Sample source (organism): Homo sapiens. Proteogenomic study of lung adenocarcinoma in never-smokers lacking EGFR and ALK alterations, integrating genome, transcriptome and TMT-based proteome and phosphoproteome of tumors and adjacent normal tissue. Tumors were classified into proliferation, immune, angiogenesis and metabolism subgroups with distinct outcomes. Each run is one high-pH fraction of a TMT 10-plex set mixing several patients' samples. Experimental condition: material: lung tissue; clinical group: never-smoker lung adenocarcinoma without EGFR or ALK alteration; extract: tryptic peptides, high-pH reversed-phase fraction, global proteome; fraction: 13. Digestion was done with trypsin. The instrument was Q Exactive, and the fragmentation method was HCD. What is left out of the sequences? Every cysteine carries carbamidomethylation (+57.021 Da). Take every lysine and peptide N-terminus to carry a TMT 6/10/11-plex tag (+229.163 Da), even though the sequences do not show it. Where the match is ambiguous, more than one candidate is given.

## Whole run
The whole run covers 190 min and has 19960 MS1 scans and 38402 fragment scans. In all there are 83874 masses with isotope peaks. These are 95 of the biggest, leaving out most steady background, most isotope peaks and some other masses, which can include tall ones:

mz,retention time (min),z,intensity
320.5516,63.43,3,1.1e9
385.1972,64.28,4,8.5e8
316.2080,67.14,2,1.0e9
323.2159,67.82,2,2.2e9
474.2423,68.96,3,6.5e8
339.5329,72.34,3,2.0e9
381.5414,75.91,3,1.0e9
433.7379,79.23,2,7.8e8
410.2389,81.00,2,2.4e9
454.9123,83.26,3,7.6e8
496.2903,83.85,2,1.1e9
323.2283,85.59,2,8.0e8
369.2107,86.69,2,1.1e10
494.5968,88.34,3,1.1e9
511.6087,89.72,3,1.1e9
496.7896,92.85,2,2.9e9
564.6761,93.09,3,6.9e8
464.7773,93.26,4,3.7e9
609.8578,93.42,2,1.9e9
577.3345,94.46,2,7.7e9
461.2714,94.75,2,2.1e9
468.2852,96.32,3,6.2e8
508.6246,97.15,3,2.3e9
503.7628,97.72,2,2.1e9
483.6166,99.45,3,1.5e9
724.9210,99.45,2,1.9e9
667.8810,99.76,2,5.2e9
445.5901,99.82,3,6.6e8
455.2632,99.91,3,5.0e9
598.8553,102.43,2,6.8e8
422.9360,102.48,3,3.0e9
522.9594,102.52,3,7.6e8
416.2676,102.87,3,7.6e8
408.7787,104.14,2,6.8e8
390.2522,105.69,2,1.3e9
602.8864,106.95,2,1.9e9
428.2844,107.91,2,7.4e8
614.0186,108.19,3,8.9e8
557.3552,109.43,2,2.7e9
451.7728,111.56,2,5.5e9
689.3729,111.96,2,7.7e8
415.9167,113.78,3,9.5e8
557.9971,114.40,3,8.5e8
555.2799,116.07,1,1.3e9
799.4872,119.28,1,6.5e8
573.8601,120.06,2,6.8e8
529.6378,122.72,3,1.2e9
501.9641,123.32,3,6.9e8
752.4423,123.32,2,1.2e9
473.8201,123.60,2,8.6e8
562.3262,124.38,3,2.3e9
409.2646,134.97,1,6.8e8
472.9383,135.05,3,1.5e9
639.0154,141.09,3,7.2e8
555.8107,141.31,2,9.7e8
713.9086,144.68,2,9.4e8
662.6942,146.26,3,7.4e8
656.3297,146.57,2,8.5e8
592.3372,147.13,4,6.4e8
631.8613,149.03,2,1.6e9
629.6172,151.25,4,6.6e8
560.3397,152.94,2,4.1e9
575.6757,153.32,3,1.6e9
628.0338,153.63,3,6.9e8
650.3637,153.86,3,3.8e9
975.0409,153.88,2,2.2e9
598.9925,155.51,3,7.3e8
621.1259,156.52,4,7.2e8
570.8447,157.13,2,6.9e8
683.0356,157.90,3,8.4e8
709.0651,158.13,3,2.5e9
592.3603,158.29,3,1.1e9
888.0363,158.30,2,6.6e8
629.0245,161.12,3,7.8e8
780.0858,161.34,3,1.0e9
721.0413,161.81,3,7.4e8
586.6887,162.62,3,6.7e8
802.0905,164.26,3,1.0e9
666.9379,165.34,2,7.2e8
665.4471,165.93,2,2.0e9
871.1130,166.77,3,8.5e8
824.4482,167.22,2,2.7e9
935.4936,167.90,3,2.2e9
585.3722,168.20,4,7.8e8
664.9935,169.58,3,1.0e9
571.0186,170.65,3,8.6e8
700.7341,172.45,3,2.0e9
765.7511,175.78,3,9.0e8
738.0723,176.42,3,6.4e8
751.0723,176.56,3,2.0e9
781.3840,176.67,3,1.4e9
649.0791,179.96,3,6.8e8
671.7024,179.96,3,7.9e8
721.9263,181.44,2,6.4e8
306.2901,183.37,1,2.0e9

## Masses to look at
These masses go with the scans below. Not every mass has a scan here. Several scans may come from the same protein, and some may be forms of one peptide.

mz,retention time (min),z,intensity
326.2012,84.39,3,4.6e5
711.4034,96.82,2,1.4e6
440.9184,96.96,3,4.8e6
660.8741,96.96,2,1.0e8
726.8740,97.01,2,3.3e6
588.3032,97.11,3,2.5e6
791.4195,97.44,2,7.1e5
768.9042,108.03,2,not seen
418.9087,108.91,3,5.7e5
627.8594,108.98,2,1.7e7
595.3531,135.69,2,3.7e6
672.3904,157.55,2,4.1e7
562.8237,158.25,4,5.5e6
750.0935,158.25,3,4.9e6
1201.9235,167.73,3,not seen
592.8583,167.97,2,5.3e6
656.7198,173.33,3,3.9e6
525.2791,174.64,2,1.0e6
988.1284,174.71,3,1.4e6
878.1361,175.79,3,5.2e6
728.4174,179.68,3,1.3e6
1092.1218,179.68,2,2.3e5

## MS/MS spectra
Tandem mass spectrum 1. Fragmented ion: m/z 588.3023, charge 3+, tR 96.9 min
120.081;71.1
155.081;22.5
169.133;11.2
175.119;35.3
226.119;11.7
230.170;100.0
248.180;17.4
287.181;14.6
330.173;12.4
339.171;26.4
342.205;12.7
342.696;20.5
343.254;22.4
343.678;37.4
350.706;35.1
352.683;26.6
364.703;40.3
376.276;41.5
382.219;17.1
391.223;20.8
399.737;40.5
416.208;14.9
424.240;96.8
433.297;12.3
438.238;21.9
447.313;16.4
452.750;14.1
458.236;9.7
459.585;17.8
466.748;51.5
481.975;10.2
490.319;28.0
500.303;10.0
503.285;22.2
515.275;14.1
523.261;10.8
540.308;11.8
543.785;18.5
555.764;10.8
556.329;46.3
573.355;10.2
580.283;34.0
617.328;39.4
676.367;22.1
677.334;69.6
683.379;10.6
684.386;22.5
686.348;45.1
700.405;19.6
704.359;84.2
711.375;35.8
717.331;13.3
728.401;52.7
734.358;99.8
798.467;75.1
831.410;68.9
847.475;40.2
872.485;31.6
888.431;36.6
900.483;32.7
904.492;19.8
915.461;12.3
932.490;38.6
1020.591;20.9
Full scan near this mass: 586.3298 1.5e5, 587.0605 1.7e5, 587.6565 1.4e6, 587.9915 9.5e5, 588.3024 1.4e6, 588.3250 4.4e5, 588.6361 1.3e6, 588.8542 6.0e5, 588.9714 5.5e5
Likeliest peptide: RGGGGNFGPGPGSNFR
ID confidence: 0.99
From: Heterogeneous nuclear ribonucleoproteins A2/B1 (HNRNPA2B1, P22626)
Annotation:
- 120.081: Imm-F
- 175.119: y(1)
- 230.170: tag ion
- 339.171: y(6) 2+
- 364.703: b(6) 2+
- 416.208: y(8) 2+
- 438.238: b(7) 2+
- 458.236: b(8)-NH3 2+
- 466.748: b(8) 2+
- 515.275: b(9) 2+
- 523.261: y(4)
- 540.308: b(4)-NH3
- 543.785: b(10) 2+
- 580.283: y(5)
- 677.334: y(6)
- 700.405: a(6)
- 711.375: b(6)-NH3
- 717.331: y(7)-NH3
- 728.401: b(6)
- 734.358: y(7)
- 831.410: y(8)
- 888.431: y(9)
- 904.492: a(8)
- 915.461: b(8)-NH3
- 932.490: b(8)

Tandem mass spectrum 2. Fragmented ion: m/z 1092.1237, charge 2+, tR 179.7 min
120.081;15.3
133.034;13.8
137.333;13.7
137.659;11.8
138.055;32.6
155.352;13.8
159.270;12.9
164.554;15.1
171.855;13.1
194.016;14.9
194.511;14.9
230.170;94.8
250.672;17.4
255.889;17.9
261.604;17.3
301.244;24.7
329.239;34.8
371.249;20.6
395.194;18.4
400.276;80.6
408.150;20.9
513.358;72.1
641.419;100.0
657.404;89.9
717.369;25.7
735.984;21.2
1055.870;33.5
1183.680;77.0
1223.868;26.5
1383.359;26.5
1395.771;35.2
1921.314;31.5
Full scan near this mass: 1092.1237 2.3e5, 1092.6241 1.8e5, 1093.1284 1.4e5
Likeliest peptide: VALQFPDQLLGDAVAVAAR
ID confidence: 0.90
From: 2-(3-amino-3-carboxypropyl)histidine synthase subunit 2 (DPH2, Q9BQC3)
Annotation:
- 120.081: Imm-F
- 230.170: tag ion
- 301.244: a(1)
- 329.239: b(1)
- 400.276: b(2)
- 513.358: b(3)
- 641.419: b(4)
- 657.404: y(7)
- 1183.680: y(12)
- 1395.771: y(14)

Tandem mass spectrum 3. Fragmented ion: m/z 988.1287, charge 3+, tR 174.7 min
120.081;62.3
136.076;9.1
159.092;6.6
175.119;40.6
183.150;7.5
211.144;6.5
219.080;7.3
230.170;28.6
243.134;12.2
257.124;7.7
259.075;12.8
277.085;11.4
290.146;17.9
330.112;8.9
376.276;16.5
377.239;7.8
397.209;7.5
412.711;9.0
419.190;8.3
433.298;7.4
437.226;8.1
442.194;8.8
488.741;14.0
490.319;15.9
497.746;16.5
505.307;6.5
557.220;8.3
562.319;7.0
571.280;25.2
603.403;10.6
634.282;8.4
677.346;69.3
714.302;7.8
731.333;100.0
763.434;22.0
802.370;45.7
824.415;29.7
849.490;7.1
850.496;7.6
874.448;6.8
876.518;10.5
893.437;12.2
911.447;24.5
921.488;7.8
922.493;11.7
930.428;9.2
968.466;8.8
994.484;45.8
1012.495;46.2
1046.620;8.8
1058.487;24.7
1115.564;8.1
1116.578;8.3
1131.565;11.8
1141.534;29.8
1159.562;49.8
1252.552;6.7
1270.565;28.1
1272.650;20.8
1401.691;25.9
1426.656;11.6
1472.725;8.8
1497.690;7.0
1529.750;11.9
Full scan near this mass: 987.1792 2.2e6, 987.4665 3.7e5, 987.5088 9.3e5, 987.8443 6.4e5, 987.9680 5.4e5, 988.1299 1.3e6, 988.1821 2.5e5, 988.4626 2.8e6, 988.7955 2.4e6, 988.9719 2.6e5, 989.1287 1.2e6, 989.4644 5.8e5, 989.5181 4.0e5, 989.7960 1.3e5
Likeliest peptide: FGQDFSTFLEAGVEM(ox)AGQAPSQEDR
ID confidence: 0.99
From: Talin-1 (TLN1, Q9Y490)
Annotation:
- 120.081: Imm-F
- 175.119: y(1)
- 219.080: M(ox)A internal
- 230.170: tag ion
- 243.134: LE internal
- 257.124: AGQ internal
- 259.075: EM(ox)-H2O internal
- 277.085: EM(ox) internal
- 290.146: y(2)
- 377.239: b(1)
- 419.190: y(3)
- 442.194: PSQE internal
- 557.220: PSQED internal
- 562.319: b(3)
- 634.282: y(5)
- 677.346: b(4)
- 714.302: y(6)-NH3
- 731.333: y(6)
- 802.370: y(7)
- 824.415: b(5)
- 893.437: b(6)-H2O
- 911.447: b(6)
- 930.428: y(8)
- 994.484: b(7)-H2O
- 1012.495: b(7)
- 1058.487: y(10)
- 1131.565: a(8)
- 1159.562: b(8)
- 1270.565: y(12)-CH4SO
- 1272.650: b(9)
- 1401.691: b(10)
- 1426.656: y(14)-CH4SO
- 1472.725: b(11)
- 1497.690: y(15)-CH4SO
- 1529.750: b(12)

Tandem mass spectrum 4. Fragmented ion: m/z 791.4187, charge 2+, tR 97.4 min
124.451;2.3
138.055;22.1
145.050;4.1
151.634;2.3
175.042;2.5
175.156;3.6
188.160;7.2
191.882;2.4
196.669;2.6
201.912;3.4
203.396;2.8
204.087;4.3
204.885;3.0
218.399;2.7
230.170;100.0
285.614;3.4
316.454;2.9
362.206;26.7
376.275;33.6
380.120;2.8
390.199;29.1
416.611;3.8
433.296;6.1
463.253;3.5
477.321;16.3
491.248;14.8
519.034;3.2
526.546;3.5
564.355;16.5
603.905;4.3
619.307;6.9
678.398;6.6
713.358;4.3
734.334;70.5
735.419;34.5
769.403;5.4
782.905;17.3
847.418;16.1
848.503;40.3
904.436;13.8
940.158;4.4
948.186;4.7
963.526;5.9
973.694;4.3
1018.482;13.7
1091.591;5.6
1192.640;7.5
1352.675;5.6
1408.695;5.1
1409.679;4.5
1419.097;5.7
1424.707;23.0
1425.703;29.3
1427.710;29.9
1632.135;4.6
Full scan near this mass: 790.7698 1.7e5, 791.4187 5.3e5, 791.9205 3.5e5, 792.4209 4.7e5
Likeliest peptide: CTQDLGNSTK
ID confidence: 0.99
From: Talin-1 (TLN1, Q9Y490)
Annotation:
- 230.170: tag ion
- 362.206: a(1)
- 376.275: y(1)
- 390.199: b(1)
- 463.253: a(2)
- 477.321: y(2)
- 491.248: b(2)
- 564.355: y(3)
- 619.307: b(3)
- 678.398: y(4)
- 734.334: b(4)
- 735.419: y(5)
- 782.905: prec-NH3 2+
- 847.418: b(5)
- 848.503: y(6)
- 904.436: b(6)
- 963.526: y(7)
- 1018.482: b(7)
- 1091.591: y(8)
- 1192.640: y(9)

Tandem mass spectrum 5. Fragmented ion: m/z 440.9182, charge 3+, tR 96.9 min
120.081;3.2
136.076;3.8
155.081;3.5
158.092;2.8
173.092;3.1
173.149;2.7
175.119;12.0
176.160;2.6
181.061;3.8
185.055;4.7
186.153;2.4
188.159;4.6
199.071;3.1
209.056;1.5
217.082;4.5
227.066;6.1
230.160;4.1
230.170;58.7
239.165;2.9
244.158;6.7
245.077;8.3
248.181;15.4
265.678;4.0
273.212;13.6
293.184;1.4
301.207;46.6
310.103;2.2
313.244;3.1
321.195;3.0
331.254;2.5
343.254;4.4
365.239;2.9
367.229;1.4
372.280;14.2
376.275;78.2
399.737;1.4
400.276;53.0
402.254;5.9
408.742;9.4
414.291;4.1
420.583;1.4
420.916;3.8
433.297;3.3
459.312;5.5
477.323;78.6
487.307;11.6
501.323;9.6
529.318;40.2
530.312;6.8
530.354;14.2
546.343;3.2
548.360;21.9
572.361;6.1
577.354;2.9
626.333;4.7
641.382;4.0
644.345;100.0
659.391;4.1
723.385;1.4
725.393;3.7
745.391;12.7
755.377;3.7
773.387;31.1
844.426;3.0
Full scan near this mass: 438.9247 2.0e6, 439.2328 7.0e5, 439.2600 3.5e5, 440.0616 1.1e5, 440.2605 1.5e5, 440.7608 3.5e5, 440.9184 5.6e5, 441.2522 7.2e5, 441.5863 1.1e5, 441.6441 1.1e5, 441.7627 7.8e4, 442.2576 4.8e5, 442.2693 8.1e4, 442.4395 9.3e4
Likeliest peptide: AVEDEATK
ID confidence: 0.99
From: Talin-1 (TLN1, Q9Y490)
Annotation:
- 155.081: AT-H2O internal
- 173.092: AT internal
- 217.082: ED-CO internal
- 227.066: ED-H2O internal
- 230.160: y(2)-H2O 2+
- 230.170: tag ion
- 239.165: y(2) 2+
- 245.077: ED internal
- 265.678: y(3)-H2O 2+
- 273.212: a(1)
- 301.207: b(1)
- 372.280: a(2)
- 376.275: y(1)
- 400.276: b(2)
- 459.312: y(2)-H2O
- 477.323: y(2)
- 501.323: a(3)
- 529.318: b(3)
- 530.354: y(3)-H2O
- 548.360: y(3)
- 626.333: b(4)-H2O
- 644.345: b(4)
- 659.391: y(4)-H2O
- 745.391: a(5)
- 755.377: b(5)-H2O
- 773.387: b(5)
- 844.426: b(6)

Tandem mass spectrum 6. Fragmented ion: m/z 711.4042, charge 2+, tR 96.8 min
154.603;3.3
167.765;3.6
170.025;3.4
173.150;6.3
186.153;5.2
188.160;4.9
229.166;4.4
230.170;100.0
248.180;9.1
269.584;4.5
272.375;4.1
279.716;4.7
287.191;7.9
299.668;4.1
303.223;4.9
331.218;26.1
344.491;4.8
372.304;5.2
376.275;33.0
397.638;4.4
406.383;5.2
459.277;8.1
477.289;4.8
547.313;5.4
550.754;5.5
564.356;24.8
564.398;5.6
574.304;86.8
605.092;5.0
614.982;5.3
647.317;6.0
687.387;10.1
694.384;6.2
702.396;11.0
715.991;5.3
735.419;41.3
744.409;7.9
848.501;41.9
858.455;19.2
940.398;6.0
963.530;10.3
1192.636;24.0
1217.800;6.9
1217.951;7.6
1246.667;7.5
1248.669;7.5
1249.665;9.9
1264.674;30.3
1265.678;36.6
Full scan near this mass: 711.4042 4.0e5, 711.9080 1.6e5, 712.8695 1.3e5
Relative to scan 4, the neutral mass is about 160.03 Da lighter. The peaks in common include scan 4's y(1), y(3), y(5), y(6) and y(7). Shifted by that mass: that scan's b(2) to 331.218 (b(1) here), b(3) to 459.277 (b(2) here), b(4) to 574.304 (b(3) here), b(5) to 687.387 (b(4) here), b(6) to 744.409 (b(5) here).
Likeliest peptide: TQDLGNSTK
ID confidence: 0.99
From: Talin-1 (TLN1, Q9Y490)
Annotation:
- 230.170: tag ion
- 303.223: a(1)
- 331.218: b(1)
- 376.275: y(1)
- 459.277: b(2)
- 564.356: y(3)
- 574.304: b(3)
- 687.387: b(4)
- 702.396: prec-H2O 2+
- 735.419: y(5)
- 744.409: b(5)
- 848.501: y(6)
- 858.455: b(6)
- 963.530: y(7)

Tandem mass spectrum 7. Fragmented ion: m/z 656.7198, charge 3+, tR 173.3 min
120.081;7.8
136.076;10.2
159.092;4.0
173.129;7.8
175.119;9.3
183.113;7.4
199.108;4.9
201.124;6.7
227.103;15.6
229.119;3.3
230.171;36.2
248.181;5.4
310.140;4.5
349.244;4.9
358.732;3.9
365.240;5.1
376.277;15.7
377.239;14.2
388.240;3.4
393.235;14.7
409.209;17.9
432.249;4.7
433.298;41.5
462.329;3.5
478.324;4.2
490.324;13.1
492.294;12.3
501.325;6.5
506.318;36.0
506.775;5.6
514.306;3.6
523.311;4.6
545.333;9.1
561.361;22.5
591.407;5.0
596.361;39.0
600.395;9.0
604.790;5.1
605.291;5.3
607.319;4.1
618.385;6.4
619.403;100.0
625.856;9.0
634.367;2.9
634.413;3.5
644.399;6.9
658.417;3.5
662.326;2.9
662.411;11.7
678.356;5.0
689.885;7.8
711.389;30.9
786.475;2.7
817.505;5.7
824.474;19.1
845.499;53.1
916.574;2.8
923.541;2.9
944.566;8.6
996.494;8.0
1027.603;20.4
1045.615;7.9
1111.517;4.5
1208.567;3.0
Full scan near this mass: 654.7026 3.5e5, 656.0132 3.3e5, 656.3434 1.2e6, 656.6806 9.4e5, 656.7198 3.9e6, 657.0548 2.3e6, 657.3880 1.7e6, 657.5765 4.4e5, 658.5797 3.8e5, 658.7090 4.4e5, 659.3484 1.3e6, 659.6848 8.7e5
Likeliest peptide: YLLPEVTVLDYGK
ID confidence: 0.99
From: CTD small phosphatase-like protein (CTDSPL, O15194)
Annotation:
- 136.076: Imm-Y
- 173.129: VT-CO internal
- 183.113: VT-H2O internal
- 199.108: PE-CO internal
- 201.124: VT internal
- 227.103: PE internal
- 229.119: EV internal
- 230.171: tag ion
- 365.240: a(1)
- 376.277: y(1)
- 393.235: b(1)
- 433.298: y(2)
- 478.324: a(2)
- 506.318: b(2)
- 591.407: a(3)
- 596.361: y(3)
- 619.403: b(3)
- 711.389: y(4)
- 817.505: a(5)
- 824.474: y(5)
- 845.499: b(5)
- 916.574: a(6)
- 923.541: y(6)
- 944.566: b(6)
- 1027.603: b(7)-H2O
- 1045.615: b(7)

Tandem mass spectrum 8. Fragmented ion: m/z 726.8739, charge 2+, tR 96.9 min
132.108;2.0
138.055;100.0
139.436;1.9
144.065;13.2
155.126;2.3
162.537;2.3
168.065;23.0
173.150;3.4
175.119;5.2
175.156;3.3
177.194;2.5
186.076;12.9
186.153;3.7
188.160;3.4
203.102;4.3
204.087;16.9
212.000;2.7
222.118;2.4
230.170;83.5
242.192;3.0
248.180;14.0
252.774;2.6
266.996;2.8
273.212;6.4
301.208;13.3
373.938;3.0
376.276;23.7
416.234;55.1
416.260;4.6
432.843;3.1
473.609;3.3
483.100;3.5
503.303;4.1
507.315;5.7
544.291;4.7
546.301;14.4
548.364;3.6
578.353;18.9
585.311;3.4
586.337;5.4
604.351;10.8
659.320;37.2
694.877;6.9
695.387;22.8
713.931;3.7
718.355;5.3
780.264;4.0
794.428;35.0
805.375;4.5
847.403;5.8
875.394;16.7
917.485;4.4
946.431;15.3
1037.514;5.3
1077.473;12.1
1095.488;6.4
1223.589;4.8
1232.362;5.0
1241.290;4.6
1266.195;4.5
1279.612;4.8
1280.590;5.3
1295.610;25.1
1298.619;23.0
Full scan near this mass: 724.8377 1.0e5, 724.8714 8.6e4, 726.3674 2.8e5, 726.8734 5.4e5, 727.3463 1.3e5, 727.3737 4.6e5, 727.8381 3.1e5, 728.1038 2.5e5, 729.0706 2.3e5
Likeliest peptide: ADQDSEAMK
ID confidence: 0.99
From: Talin-1 (TLN1, Q9Y490)
Annotation:
- 230.170: tag ion
- 273.212: a(1)
- 301.208: b(1)
- 376.276: y(1)
- 416.234: b(2)
- 507.315: y(2)
- 544.291: b(3)
- 578.353: y(3)
- 659.320: b(4)
- 718.355: prec-NH3 2+
- 794.428: y(5)
- 847.403: a(6)
- 875.394: b(6)
- 946.431: b(7)
- 1037.514: y(7)
- 1077.473: b(8)

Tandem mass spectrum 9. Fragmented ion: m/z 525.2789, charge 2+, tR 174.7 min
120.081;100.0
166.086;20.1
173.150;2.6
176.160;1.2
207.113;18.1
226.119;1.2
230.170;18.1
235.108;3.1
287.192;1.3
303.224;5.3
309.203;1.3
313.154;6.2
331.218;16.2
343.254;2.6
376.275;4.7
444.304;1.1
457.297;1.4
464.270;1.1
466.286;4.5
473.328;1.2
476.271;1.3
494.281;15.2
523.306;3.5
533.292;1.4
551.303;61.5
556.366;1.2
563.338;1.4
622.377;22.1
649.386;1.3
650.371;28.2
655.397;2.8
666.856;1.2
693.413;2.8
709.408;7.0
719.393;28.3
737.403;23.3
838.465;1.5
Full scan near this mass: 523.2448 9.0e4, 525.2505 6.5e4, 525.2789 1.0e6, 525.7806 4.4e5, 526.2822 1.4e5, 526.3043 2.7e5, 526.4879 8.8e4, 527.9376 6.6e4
Likeliest peptide: TYGVSFF
ID confidence: 0.99
From: Talin-1 (TLN1, Q9Y490) (or a close relative)
Annotation:
- 120.081: Imm-F
- 166.086: y(1)
- 207.113: SF-CO internal
- 230.170: tag ion
- 235.108: SF internal
- 303.224: a(1)
- 313.154: y(2)
- 331.218: b(1)
- 466.286: a(2)
- 476.271: b(2)-H2O
- 494.281: b(2)
- 523.306: a(3)
- 533.292: b(3)-H2O
- 551.303: b(3)
- 622.377: a(4)
- 650.371: b(4)
- 709.408: a(5)
- 719.393: b(5)-H2O
- 737.403: b(5)

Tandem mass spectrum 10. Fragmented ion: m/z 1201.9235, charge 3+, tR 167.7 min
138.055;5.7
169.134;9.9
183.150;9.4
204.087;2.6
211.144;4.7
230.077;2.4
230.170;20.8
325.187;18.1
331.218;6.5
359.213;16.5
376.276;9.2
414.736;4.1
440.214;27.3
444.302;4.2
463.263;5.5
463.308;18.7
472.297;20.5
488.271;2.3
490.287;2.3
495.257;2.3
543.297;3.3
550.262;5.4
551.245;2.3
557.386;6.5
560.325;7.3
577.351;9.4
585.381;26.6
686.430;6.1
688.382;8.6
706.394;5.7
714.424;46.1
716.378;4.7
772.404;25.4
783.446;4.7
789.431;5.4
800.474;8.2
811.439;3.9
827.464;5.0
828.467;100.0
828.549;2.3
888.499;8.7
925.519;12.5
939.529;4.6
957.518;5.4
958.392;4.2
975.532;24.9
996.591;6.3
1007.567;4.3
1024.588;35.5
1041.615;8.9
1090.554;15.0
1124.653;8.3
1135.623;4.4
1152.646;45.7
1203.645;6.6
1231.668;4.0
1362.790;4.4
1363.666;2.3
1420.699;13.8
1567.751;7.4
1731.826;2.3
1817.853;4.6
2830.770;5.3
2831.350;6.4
Likeliest peptide: ELLENPVQPINDMSYFGCLDSVM(ox)ENSK
ID confidence: 0.60
Not ruled out: ELLENPVQPINDM(ox)SYFGCLDSVMENSK (0.40)
The doubt is over which residue is modified.
From: Talin-1 (TLN1, Q9Y490)
Annotation for the first candidate:
- 183.150: PI-CO internal
- 211.144: PI internal
- 230.077: ND internal
- 230.170: tag ion
- 325.187: PVQ internal
- 331.218: a(1)
- 359.213: b(1)
- 376.276: y(1)
- 440.214: ENPV internal
- 444.302: a(2)
- 463.308: y(2)
- 472.297: b(2)
- 557.386: a(3)
- 560.325: y(3)-NH3
- 577.351: y(3)
- 585.381: b(3)
- 686.430: a(4)
- 688.382: y(4)-H2O
- 706.394: y(4)
- 714.424: b(4)
- 789.431: y(5)-CH4SO
- 800.474: a(5)
- 811.439: b(5)-NH3
- 828.467: b(5)
- 888.499: y(6)-CH4SO
- 925.519: b(6)
- 975.532: y(7)-CH4SO
- 996.591: a(7)
- 1007.567: b(7)-NH3
- 1024.588: b(7)
- 1090.554: y(8)-CH4SO
- 1124.653: a(8)
- 1135.623: b(8)-NH3
- 1152.646: b(8)
- 1203.645: y(9)-CH4SO
- 1362.790: b(10)
- 1363.666: y(10)-CH4SO
- 1420.699: y(11)-CH4SO
- 1817.853: y(14)-CH4SO

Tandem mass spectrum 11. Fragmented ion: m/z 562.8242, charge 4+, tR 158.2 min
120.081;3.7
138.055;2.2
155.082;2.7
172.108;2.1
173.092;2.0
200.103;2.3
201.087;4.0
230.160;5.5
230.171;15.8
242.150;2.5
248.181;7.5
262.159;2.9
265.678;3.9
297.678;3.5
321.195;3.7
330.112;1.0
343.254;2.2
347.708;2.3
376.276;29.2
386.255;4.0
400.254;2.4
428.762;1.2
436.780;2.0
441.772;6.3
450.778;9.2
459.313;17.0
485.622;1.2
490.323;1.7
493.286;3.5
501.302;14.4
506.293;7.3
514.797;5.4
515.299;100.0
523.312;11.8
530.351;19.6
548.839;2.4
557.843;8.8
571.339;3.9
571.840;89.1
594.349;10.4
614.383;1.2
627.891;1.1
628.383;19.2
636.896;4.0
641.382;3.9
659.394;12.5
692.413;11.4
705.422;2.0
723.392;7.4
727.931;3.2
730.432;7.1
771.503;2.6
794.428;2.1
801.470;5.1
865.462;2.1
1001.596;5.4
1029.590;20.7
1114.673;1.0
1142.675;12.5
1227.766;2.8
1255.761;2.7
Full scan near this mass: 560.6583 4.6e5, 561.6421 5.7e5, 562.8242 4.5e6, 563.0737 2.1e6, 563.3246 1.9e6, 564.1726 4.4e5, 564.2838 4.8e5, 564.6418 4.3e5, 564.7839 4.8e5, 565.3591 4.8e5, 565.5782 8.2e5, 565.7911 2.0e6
Likeliest peptide: RVAGSVTELIQAAEAM(ox)K
ID confidence: 0.99
From: Talin-1 (TLN1, Q9Y490)
Annotation:
- 172.108: QA-CO internal
- 173.092: AE-CO internal
- 200.103: QA internal
- 201.087: AE internal
- 230.160: y(2)-CH4SO 2+
- 230.171: tag ion
- 242.150: IQ internal
- 262.159: y(2) 2+
- 265.678: y(3)-CH4SO 2+
- 297.678: y(3) 2+
- 376.276: y(1)
- 400.254: b(6) 2+
- 441.772: b(7)-H2O 2+
- 450.778: b(7) 2+
- 459.313: y(2)-CH4SO
- 515.299: b(8) 2+
- 523.312: y(2)
- 530.351: y(3)-CH4SO
- 571.840: b(9) 2+
- 594.349: y(3)
- 628.383: b(10) 2+
- 659.394: y(4)-CH4SO
- 692.413: b(11) 2+
- 723.392: y(4)
- 727.931: b(12) 2+
- 730.432: y(5)-CH4SO
- 794.428: y(5)
- 801.470: y(6)-CH4SO
- 865.462: y(6)
- 1001.596: a(8)
- 1029.590: b(8)
- 1114.673: a(9)
- 1142.675: b(9)
- 1227.766: a(10)
- 1255.761: b(10)

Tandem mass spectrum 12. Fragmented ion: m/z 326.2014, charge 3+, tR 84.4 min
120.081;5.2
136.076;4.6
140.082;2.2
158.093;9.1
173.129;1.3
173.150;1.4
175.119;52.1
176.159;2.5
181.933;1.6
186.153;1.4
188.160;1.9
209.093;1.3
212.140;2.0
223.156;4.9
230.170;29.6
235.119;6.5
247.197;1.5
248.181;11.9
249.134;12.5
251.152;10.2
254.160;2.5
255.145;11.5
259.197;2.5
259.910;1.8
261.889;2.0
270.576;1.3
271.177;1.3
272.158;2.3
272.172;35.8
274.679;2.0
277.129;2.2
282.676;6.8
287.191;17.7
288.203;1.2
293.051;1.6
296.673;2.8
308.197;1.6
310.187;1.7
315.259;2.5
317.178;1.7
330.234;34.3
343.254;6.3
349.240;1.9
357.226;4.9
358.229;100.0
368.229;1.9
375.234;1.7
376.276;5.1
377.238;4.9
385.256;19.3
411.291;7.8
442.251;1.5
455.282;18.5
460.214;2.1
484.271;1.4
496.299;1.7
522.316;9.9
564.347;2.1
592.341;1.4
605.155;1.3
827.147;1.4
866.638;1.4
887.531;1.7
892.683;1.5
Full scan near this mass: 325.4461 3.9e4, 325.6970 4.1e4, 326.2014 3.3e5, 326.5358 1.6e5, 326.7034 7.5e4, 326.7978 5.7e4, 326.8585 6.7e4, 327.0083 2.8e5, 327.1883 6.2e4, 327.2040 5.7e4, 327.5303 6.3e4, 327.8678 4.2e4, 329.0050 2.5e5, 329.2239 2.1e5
Likeliest peptide: GAPHLPR
ID confidence: 0.99
From: Zinc finger CCCH domain-containing protein 6 (ZC3H6, P61129)
Annotation:
- 158.093: y(1)-NH3
- 175.119: y(1)
- 223.156: HL-CO internal
- 230.170: tag ion
- 235.119: PH internal
- 251.152: HL internal
- 254.160: y(2)-H2O
- 255.145: y(2)-NH3
- 259.197: a(1)
- 272.172: y(2)
- 287.191: b(1)
- 296.673: b(4) 2+
- 310.187: y(5) 2+
- 330.234: a(2)
- 358.229: b(2)
- 368.229: y(3)-NH3
- 385.256: y(3)
- 455.282: b(3)
- 522.316: y(4)
- 564.347: a(4)
- 592.341: b(4)

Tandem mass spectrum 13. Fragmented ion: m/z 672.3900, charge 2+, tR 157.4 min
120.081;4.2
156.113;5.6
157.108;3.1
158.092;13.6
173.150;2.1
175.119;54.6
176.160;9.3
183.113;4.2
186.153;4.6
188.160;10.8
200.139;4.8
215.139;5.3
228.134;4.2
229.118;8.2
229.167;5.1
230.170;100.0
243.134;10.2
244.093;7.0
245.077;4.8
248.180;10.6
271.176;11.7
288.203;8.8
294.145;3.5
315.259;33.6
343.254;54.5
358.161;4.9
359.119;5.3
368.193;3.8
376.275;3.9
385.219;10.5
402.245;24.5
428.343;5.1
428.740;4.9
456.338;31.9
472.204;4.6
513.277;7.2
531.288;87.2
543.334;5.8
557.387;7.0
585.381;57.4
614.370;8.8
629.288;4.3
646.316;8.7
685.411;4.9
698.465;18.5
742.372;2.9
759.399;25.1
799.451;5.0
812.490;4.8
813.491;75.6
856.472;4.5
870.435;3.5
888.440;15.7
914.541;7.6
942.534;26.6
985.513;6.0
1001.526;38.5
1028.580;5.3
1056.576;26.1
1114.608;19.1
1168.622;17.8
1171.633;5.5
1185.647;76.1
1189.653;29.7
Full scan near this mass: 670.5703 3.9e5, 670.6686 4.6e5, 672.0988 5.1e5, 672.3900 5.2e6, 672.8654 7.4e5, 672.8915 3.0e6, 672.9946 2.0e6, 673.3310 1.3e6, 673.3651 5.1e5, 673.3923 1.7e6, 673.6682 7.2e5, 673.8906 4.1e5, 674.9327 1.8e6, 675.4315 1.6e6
Likeliest peptide: LLELDENLR
ID confidence: 0.99
From: Bisphosphoglycerate mutase (BPGM, P07738)
Annotation:
- 157.108: y(1)-H2O
- 158.092: y(1)-NH3
- 175.119: y(1)
- 200.139: NL-CO internal
- 215.139: LE-CO internal
- 228.134: NL internal
- 229.118: LD internal
- 230.170: tag ion
- 243.134: LE internal
- 244.093: EN internal
- 245.077: DE internal
- 271.176: y(2)-NH3
- 288.203: y(2)
- 315.259: a(1)
- 343.254: b(1)
- 358.161: ELD internal
- 359.119: DEN internal
- 385.219: y(3)-NH3
- 402.245: y(3)
- 428.343: a(2)
- 456.338: b(2)
- 472.204: LDEN internal
- 513.277: y(4)-H2O
- 531.288: y(4)
- 557.387: a(3)
- 585.381: b(3)
- 629.288: y(5)-NH3
- 646.316: y(5)
- 698.465: b(4)
- 742.372: y(6)-NH3
- 759.399: y(6)
- 813.491: b(5)
- 870.435: y(7)-H2O
- 888.440: y(7)
- 914.541: a(6)
- 942.534: b(6)
- 1001.526: y(8)
- 1028.580: a(7)
- 1056.576: b(7)

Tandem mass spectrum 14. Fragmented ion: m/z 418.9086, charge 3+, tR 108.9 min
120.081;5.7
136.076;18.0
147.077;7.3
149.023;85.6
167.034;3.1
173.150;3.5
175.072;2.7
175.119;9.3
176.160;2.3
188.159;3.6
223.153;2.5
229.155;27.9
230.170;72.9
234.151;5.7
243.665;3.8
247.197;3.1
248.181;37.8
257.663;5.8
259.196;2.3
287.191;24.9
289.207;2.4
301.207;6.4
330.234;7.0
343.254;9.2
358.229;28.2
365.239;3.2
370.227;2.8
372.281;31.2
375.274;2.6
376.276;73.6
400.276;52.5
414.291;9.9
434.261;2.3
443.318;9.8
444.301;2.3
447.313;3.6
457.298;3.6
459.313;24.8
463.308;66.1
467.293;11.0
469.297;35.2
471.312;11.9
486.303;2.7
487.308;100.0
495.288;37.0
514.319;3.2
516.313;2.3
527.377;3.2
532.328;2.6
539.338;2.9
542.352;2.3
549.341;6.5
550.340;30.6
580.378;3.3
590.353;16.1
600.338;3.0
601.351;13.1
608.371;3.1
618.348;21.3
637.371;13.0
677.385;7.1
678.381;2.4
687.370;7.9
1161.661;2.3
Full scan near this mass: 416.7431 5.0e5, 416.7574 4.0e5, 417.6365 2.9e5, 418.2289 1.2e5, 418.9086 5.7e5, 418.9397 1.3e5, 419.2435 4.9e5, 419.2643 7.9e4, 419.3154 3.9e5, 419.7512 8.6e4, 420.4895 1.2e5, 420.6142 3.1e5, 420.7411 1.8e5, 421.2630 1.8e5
Likeliest peptide: GISMSSSK
ID confidence: 0.99
From: Talin-1 (TLN1, Q9Y490)
Annotation:
- 147.077: SS-CO internal
- 175.072: SS internal
- 223.153: y(2)-H2O 2+
- 230.170: tag ion
- 259.196: a(1)
- 287.191: b(1)
- 372.281: a(2)
- 376.276: y(1)
- 400.276: b(2)
- 459.313: a(3)
- 463.308: y(2)
- 469.297: b(3)-H2O
- 487.308: b(3)
- 532.328: y(3)-H2O
- 550.340: y(3)
- 590.353: a(4)
- 600.338: b(4)-H2O
- 618.348: b(4)
- 637.371: y(4)
- 687.370: b(5)-H2O

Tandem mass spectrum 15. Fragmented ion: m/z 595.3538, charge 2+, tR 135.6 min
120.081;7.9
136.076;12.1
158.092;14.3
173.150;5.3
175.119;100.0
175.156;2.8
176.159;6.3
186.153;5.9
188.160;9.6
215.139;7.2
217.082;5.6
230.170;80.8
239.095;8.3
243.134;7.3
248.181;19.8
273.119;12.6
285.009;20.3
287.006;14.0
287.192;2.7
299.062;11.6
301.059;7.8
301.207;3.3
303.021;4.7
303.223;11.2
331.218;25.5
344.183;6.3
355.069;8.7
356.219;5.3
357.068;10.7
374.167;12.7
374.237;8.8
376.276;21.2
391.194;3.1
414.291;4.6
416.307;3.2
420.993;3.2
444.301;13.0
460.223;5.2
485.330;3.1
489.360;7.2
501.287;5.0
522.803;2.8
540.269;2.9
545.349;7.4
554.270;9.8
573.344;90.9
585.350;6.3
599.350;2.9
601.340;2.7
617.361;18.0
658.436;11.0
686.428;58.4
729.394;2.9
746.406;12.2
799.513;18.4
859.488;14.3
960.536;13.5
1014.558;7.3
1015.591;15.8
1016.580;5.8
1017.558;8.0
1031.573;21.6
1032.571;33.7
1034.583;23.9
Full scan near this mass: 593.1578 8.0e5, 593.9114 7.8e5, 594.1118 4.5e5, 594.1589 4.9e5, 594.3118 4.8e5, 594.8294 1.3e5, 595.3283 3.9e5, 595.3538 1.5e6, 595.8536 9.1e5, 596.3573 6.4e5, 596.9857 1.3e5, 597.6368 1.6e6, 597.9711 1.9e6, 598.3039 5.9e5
Likeliest peptide: TIEIITDR
ID confidence: 0.99
From: Heterogeneous nuclear ribonucleoproteins A2/B1 (HNRNPA2B1, P22626)
Annotation:
- 158.092: y(1)-NH3
- 175.119: y(1)
- 215.139: IT internal
- 217.082: TD internal
- 230.170: tag ion
- 243.134: IE internal
- 273.119: y(2)-NH3
- 303.223: a(1)
- 331.218: b(1)
- 356.219: IEI internal
- 374.167: y(3)-NH3
- 391.194: y(3)
- 416.307: a(2)
- 444.301: b(2)
- 545.349: a(3)
- 573.344: b(3)
- 599.350: y(5)-H2O
- 617.361: y(5)
- 658.436: a(4)
- 686.428: b(4)
- 746.406: y(6)
- 799.513: b(5)
- 859.488: y(7)
- 1015.591: b(7)

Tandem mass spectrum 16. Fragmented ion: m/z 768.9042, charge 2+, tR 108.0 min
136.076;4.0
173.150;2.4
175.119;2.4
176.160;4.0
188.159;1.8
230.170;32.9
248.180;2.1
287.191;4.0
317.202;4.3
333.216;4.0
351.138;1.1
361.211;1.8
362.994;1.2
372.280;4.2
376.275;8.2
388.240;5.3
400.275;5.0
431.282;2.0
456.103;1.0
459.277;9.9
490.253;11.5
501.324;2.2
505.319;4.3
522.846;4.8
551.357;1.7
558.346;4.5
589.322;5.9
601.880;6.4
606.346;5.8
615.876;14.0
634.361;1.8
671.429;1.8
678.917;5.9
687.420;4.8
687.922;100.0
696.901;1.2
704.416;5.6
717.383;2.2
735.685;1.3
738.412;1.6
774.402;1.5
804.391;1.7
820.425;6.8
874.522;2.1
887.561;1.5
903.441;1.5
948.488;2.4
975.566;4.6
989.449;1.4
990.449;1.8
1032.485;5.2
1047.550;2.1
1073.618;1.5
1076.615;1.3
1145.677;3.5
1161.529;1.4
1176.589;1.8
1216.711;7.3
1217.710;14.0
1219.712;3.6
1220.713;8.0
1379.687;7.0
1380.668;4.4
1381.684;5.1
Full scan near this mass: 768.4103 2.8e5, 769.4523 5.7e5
Likeliest peptide: MEVQGEEEK
ID confidence: 0.99
From: Peroxisomal membrane protein PEX14 (PEX14, O75381)
Annotation:
- 230.170: tag ion
- 333.216: a(1)
- 361.211: b(1)
- 376.275: y(1)
- 490.253: b(2)
- 505.319: y(2)
- 589.322: b(3)
- 634.361: y(3)
- 717.383: b(4)
- 774.402: b(5)
- 820.425: y(5)
- 903.441: b(6)
- 948.488: y(6)
- 1032.485: b(7)
- 1047.550: y(7)
- 1161.529: b(8)
- 1176.589: y(8)

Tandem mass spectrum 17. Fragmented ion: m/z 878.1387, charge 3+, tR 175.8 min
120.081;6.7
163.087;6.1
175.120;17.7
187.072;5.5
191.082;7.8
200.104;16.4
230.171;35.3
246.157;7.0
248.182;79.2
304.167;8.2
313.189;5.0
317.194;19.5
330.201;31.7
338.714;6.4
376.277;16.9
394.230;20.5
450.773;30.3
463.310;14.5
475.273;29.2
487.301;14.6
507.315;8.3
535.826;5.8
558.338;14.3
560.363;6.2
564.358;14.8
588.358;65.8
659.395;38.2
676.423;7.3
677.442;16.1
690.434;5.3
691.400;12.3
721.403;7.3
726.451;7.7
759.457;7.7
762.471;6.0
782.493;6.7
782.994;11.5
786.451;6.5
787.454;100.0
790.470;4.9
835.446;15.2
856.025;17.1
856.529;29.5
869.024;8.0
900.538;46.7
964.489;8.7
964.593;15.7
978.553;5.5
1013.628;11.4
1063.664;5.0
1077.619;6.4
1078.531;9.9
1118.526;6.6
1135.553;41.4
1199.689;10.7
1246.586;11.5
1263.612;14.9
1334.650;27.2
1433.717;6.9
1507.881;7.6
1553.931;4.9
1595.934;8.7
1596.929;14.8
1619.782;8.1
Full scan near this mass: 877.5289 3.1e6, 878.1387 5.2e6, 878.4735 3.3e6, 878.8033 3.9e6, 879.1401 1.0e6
Likeliest peptide: SSAIAQLLGEVAQGNENYAGIAAR
ID confidence: 0.90
From: Talin-1 (TLN1, Q9Y490)
Annotation:
- 175.120: y(1)
- 187.072: GE internal
- 200.104: AQ internal
- 230.171: tag ion
- 246.157: y(2)
- 313.189: IAQ internal
- 317.194: y(3)
- 475.273: b(3)
- 487.301: y(5)
- 558.338: y(6)
- 560.363: a(4)
- 588.358: b(4)
- 659.395: b(5)
- 721.403: y(7)
- 759.457: a(6)
- 787.454: b(6)
- 835.446: y(8)
- 900.538: b(7)
- 964.489: y(9)
- 1013.628: b(8)
- 1078.531: y(10)
- 1118.526: y(11)-NH3
- 1135.553: y(11)
- 1199.689: b(10)
- 1246.586: y(12)-NH3
- 1263.612: y(12)
- 1334.650: y(13)
- 1433.717: y(14)
- 1619.782: y(16)

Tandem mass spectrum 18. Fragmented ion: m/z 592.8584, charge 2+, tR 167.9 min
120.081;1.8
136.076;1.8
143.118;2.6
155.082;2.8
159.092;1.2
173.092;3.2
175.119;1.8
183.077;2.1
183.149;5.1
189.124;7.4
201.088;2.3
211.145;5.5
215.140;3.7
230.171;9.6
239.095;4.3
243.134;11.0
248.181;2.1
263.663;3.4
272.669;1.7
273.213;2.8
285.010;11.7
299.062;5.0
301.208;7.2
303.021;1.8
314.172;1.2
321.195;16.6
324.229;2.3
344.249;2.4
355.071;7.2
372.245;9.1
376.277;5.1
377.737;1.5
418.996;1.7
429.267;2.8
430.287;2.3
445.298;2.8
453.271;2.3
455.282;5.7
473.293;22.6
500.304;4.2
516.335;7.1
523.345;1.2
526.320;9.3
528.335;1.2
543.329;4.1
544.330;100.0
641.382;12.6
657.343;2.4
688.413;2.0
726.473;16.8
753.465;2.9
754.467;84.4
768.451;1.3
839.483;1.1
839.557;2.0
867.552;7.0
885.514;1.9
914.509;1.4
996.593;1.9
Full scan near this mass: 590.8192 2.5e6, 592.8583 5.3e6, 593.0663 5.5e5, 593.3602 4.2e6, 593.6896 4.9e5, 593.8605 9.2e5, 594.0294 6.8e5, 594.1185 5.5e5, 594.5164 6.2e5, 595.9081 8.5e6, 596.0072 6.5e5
Likeliest peptide: AATAPLLEAV
ID confidence: 0.99
From: Talin-1 (TLN1, Q9Y490)
Annotation:
- 155.082: AT-H2O internal
- 173.092: AT internal
- 183.077: EA-H2O internal
- 183.149: PL-CO internal
- 189.124: y(2)
- 201.088: EA internal
- 211.145: PL internal
- 215.140: LE-CO internal
- 230.171: tag ion
- 243.134: LE internal
- 273.213: a(1)
- 301.208: b(1)
- 314.172: LEA internal
- 324.229: PLL internal
- 344.249: a(2)
- 372.245: b(2)
- 445.298: a(3)
- 453.271: PLLE internal
- 455.282: b(3)-H2O
- 473.293: b(3)
- 516.335: a(4)
- 526.320: b(4)-H2O
- 544.330: b(4)
- 641.382: b(5)
- 726.473: a(6)
- 754.467: b(6)
- 839.557: a(7)
- 867.552: b(7)
- 996.593: b(8)

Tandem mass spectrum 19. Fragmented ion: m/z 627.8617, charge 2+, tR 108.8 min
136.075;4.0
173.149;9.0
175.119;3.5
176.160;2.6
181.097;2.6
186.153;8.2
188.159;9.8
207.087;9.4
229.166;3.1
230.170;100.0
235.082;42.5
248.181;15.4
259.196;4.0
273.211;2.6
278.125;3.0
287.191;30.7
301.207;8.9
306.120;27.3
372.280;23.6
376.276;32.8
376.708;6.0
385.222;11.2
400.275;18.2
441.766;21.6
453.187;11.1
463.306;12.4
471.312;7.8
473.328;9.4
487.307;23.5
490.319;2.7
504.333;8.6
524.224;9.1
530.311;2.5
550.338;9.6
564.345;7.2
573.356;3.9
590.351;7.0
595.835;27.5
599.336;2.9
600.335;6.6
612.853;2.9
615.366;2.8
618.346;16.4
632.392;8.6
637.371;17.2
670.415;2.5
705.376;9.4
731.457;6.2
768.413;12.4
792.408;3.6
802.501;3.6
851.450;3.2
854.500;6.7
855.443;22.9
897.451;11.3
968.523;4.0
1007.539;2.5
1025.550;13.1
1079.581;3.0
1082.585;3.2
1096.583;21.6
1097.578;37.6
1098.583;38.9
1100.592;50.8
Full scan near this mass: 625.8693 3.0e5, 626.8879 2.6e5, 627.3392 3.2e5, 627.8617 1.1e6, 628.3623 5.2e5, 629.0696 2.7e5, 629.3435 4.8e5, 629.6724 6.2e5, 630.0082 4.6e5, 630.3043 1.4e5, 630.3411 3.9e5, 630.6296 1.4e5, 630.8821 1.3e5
The same neutral mass as scan 14, in a different charge state and at about the same time. The peaks in common include that scan's b(1), b(2), b(3), b(4), y(1), y(2), y(3) and y(4).
Likeliest peptide: GISMSSSK
ID confidence: 0.99
From: Talin-1 (TLN1, Q9Y490)
Annotation:
- 230.170: tag ion
- 259.196: a(1)
- 287.191: b(1)
- 372.280: a(2)
- 376.276: y(1)
- 400.275: b(2)
- 463.306: y(2)
- 487.307: b(3)
- 550.338: y(3)
- 590.351: a(4)
- 600.335: b(4)-H2O
- 618.346: b(4)
- 637.371: y(4)
- 705.376: b(5)
- 768.413: y(5)
- 792.408: b(6)
- 855.443: y(6)
- 968.523: y(7)

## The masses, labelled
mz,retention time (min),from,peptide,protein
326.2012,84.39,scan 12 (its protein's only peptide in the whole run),GAPHLPR,ZC3H6 (rests on one peptide)
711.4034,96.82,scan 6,TQDLGNSTK,TLN1
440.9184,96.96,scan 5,AVEDEATK,TLN1
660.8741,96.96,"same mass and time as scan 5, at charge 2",AVEDEATK,TLN1
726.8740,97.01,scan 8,ADQDSEAMK,TLN1
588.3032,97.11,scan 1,RGGGGNFGPGPGSNFR,HNRNPA2B1
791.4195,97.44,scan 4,CTQDLGNSTK,TLN1
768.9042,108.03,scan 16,MEVQGEEEK,PEX14
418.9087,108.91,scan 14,GISMSSSK,TLN1
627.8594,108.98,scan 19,GISMSSSK,TLN1
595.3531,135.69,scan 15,TIEIITDR,HNRNPA2B1
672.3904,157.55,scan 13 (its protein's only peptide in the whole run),LLELDENLR,BPGM (rests on one peptide)
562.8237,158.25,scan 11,RVAGSVTELIQAAEAM(ox)K,TLN1
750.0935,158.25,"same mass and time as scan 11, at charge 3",RVAGSVTELIQAAEAM(ox)K,TLN1
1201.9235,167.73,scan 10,ELLENPVQPINDMSYFGCLDSVM(ox)ENSK (site uncertain),TLN1
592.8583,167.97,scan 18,AATAPLLEAV,TLN1
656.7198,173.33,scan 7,YLLPEVTVLDYGK,CTDSPL
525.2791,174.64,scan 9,TYGVSFF,TLN1 (or a close relative)
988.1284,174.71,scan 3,FGQDFSTFLEAGVEM(ox)AGQAPSQEDR,TLN1
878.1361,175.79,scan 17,SSAIAQLLGEVAQGNENYAGIAAR,TLN1
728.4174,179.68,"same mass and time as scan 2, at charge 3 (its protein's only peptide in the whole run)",VALQFPDQLLGDAVAVAAR,DPH2 (rests on one peptide)
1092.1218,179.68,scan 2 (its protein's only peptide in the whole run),VALQFPDQLLGDAVAVAAR,DPH2 (rests on one peptide)

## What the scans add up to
- Scans 1 and 15: 2 peptides of Heterogeneous nuclear ribonucleoproteins A2/B1 (HNRNPA2B1, P22626). These scans cover residues 140-147 and 213-228 of its 353 residues.
- Scans 3, 4, 5, 6, 8, 9, 10, 11, 14, 17, 18 and 19: 11 peptides of Talin-1 (TLN1, Q9Y490). These scans cover residues 307-313, 1087-1096, 1099-1122, 1274-1298, 1307-1314, 1375-1401, 1560-1569, 2134-2141, 2275-2291 and 2446-2454 of its 2541 residues. 1 of the peptides could also come from a close relative.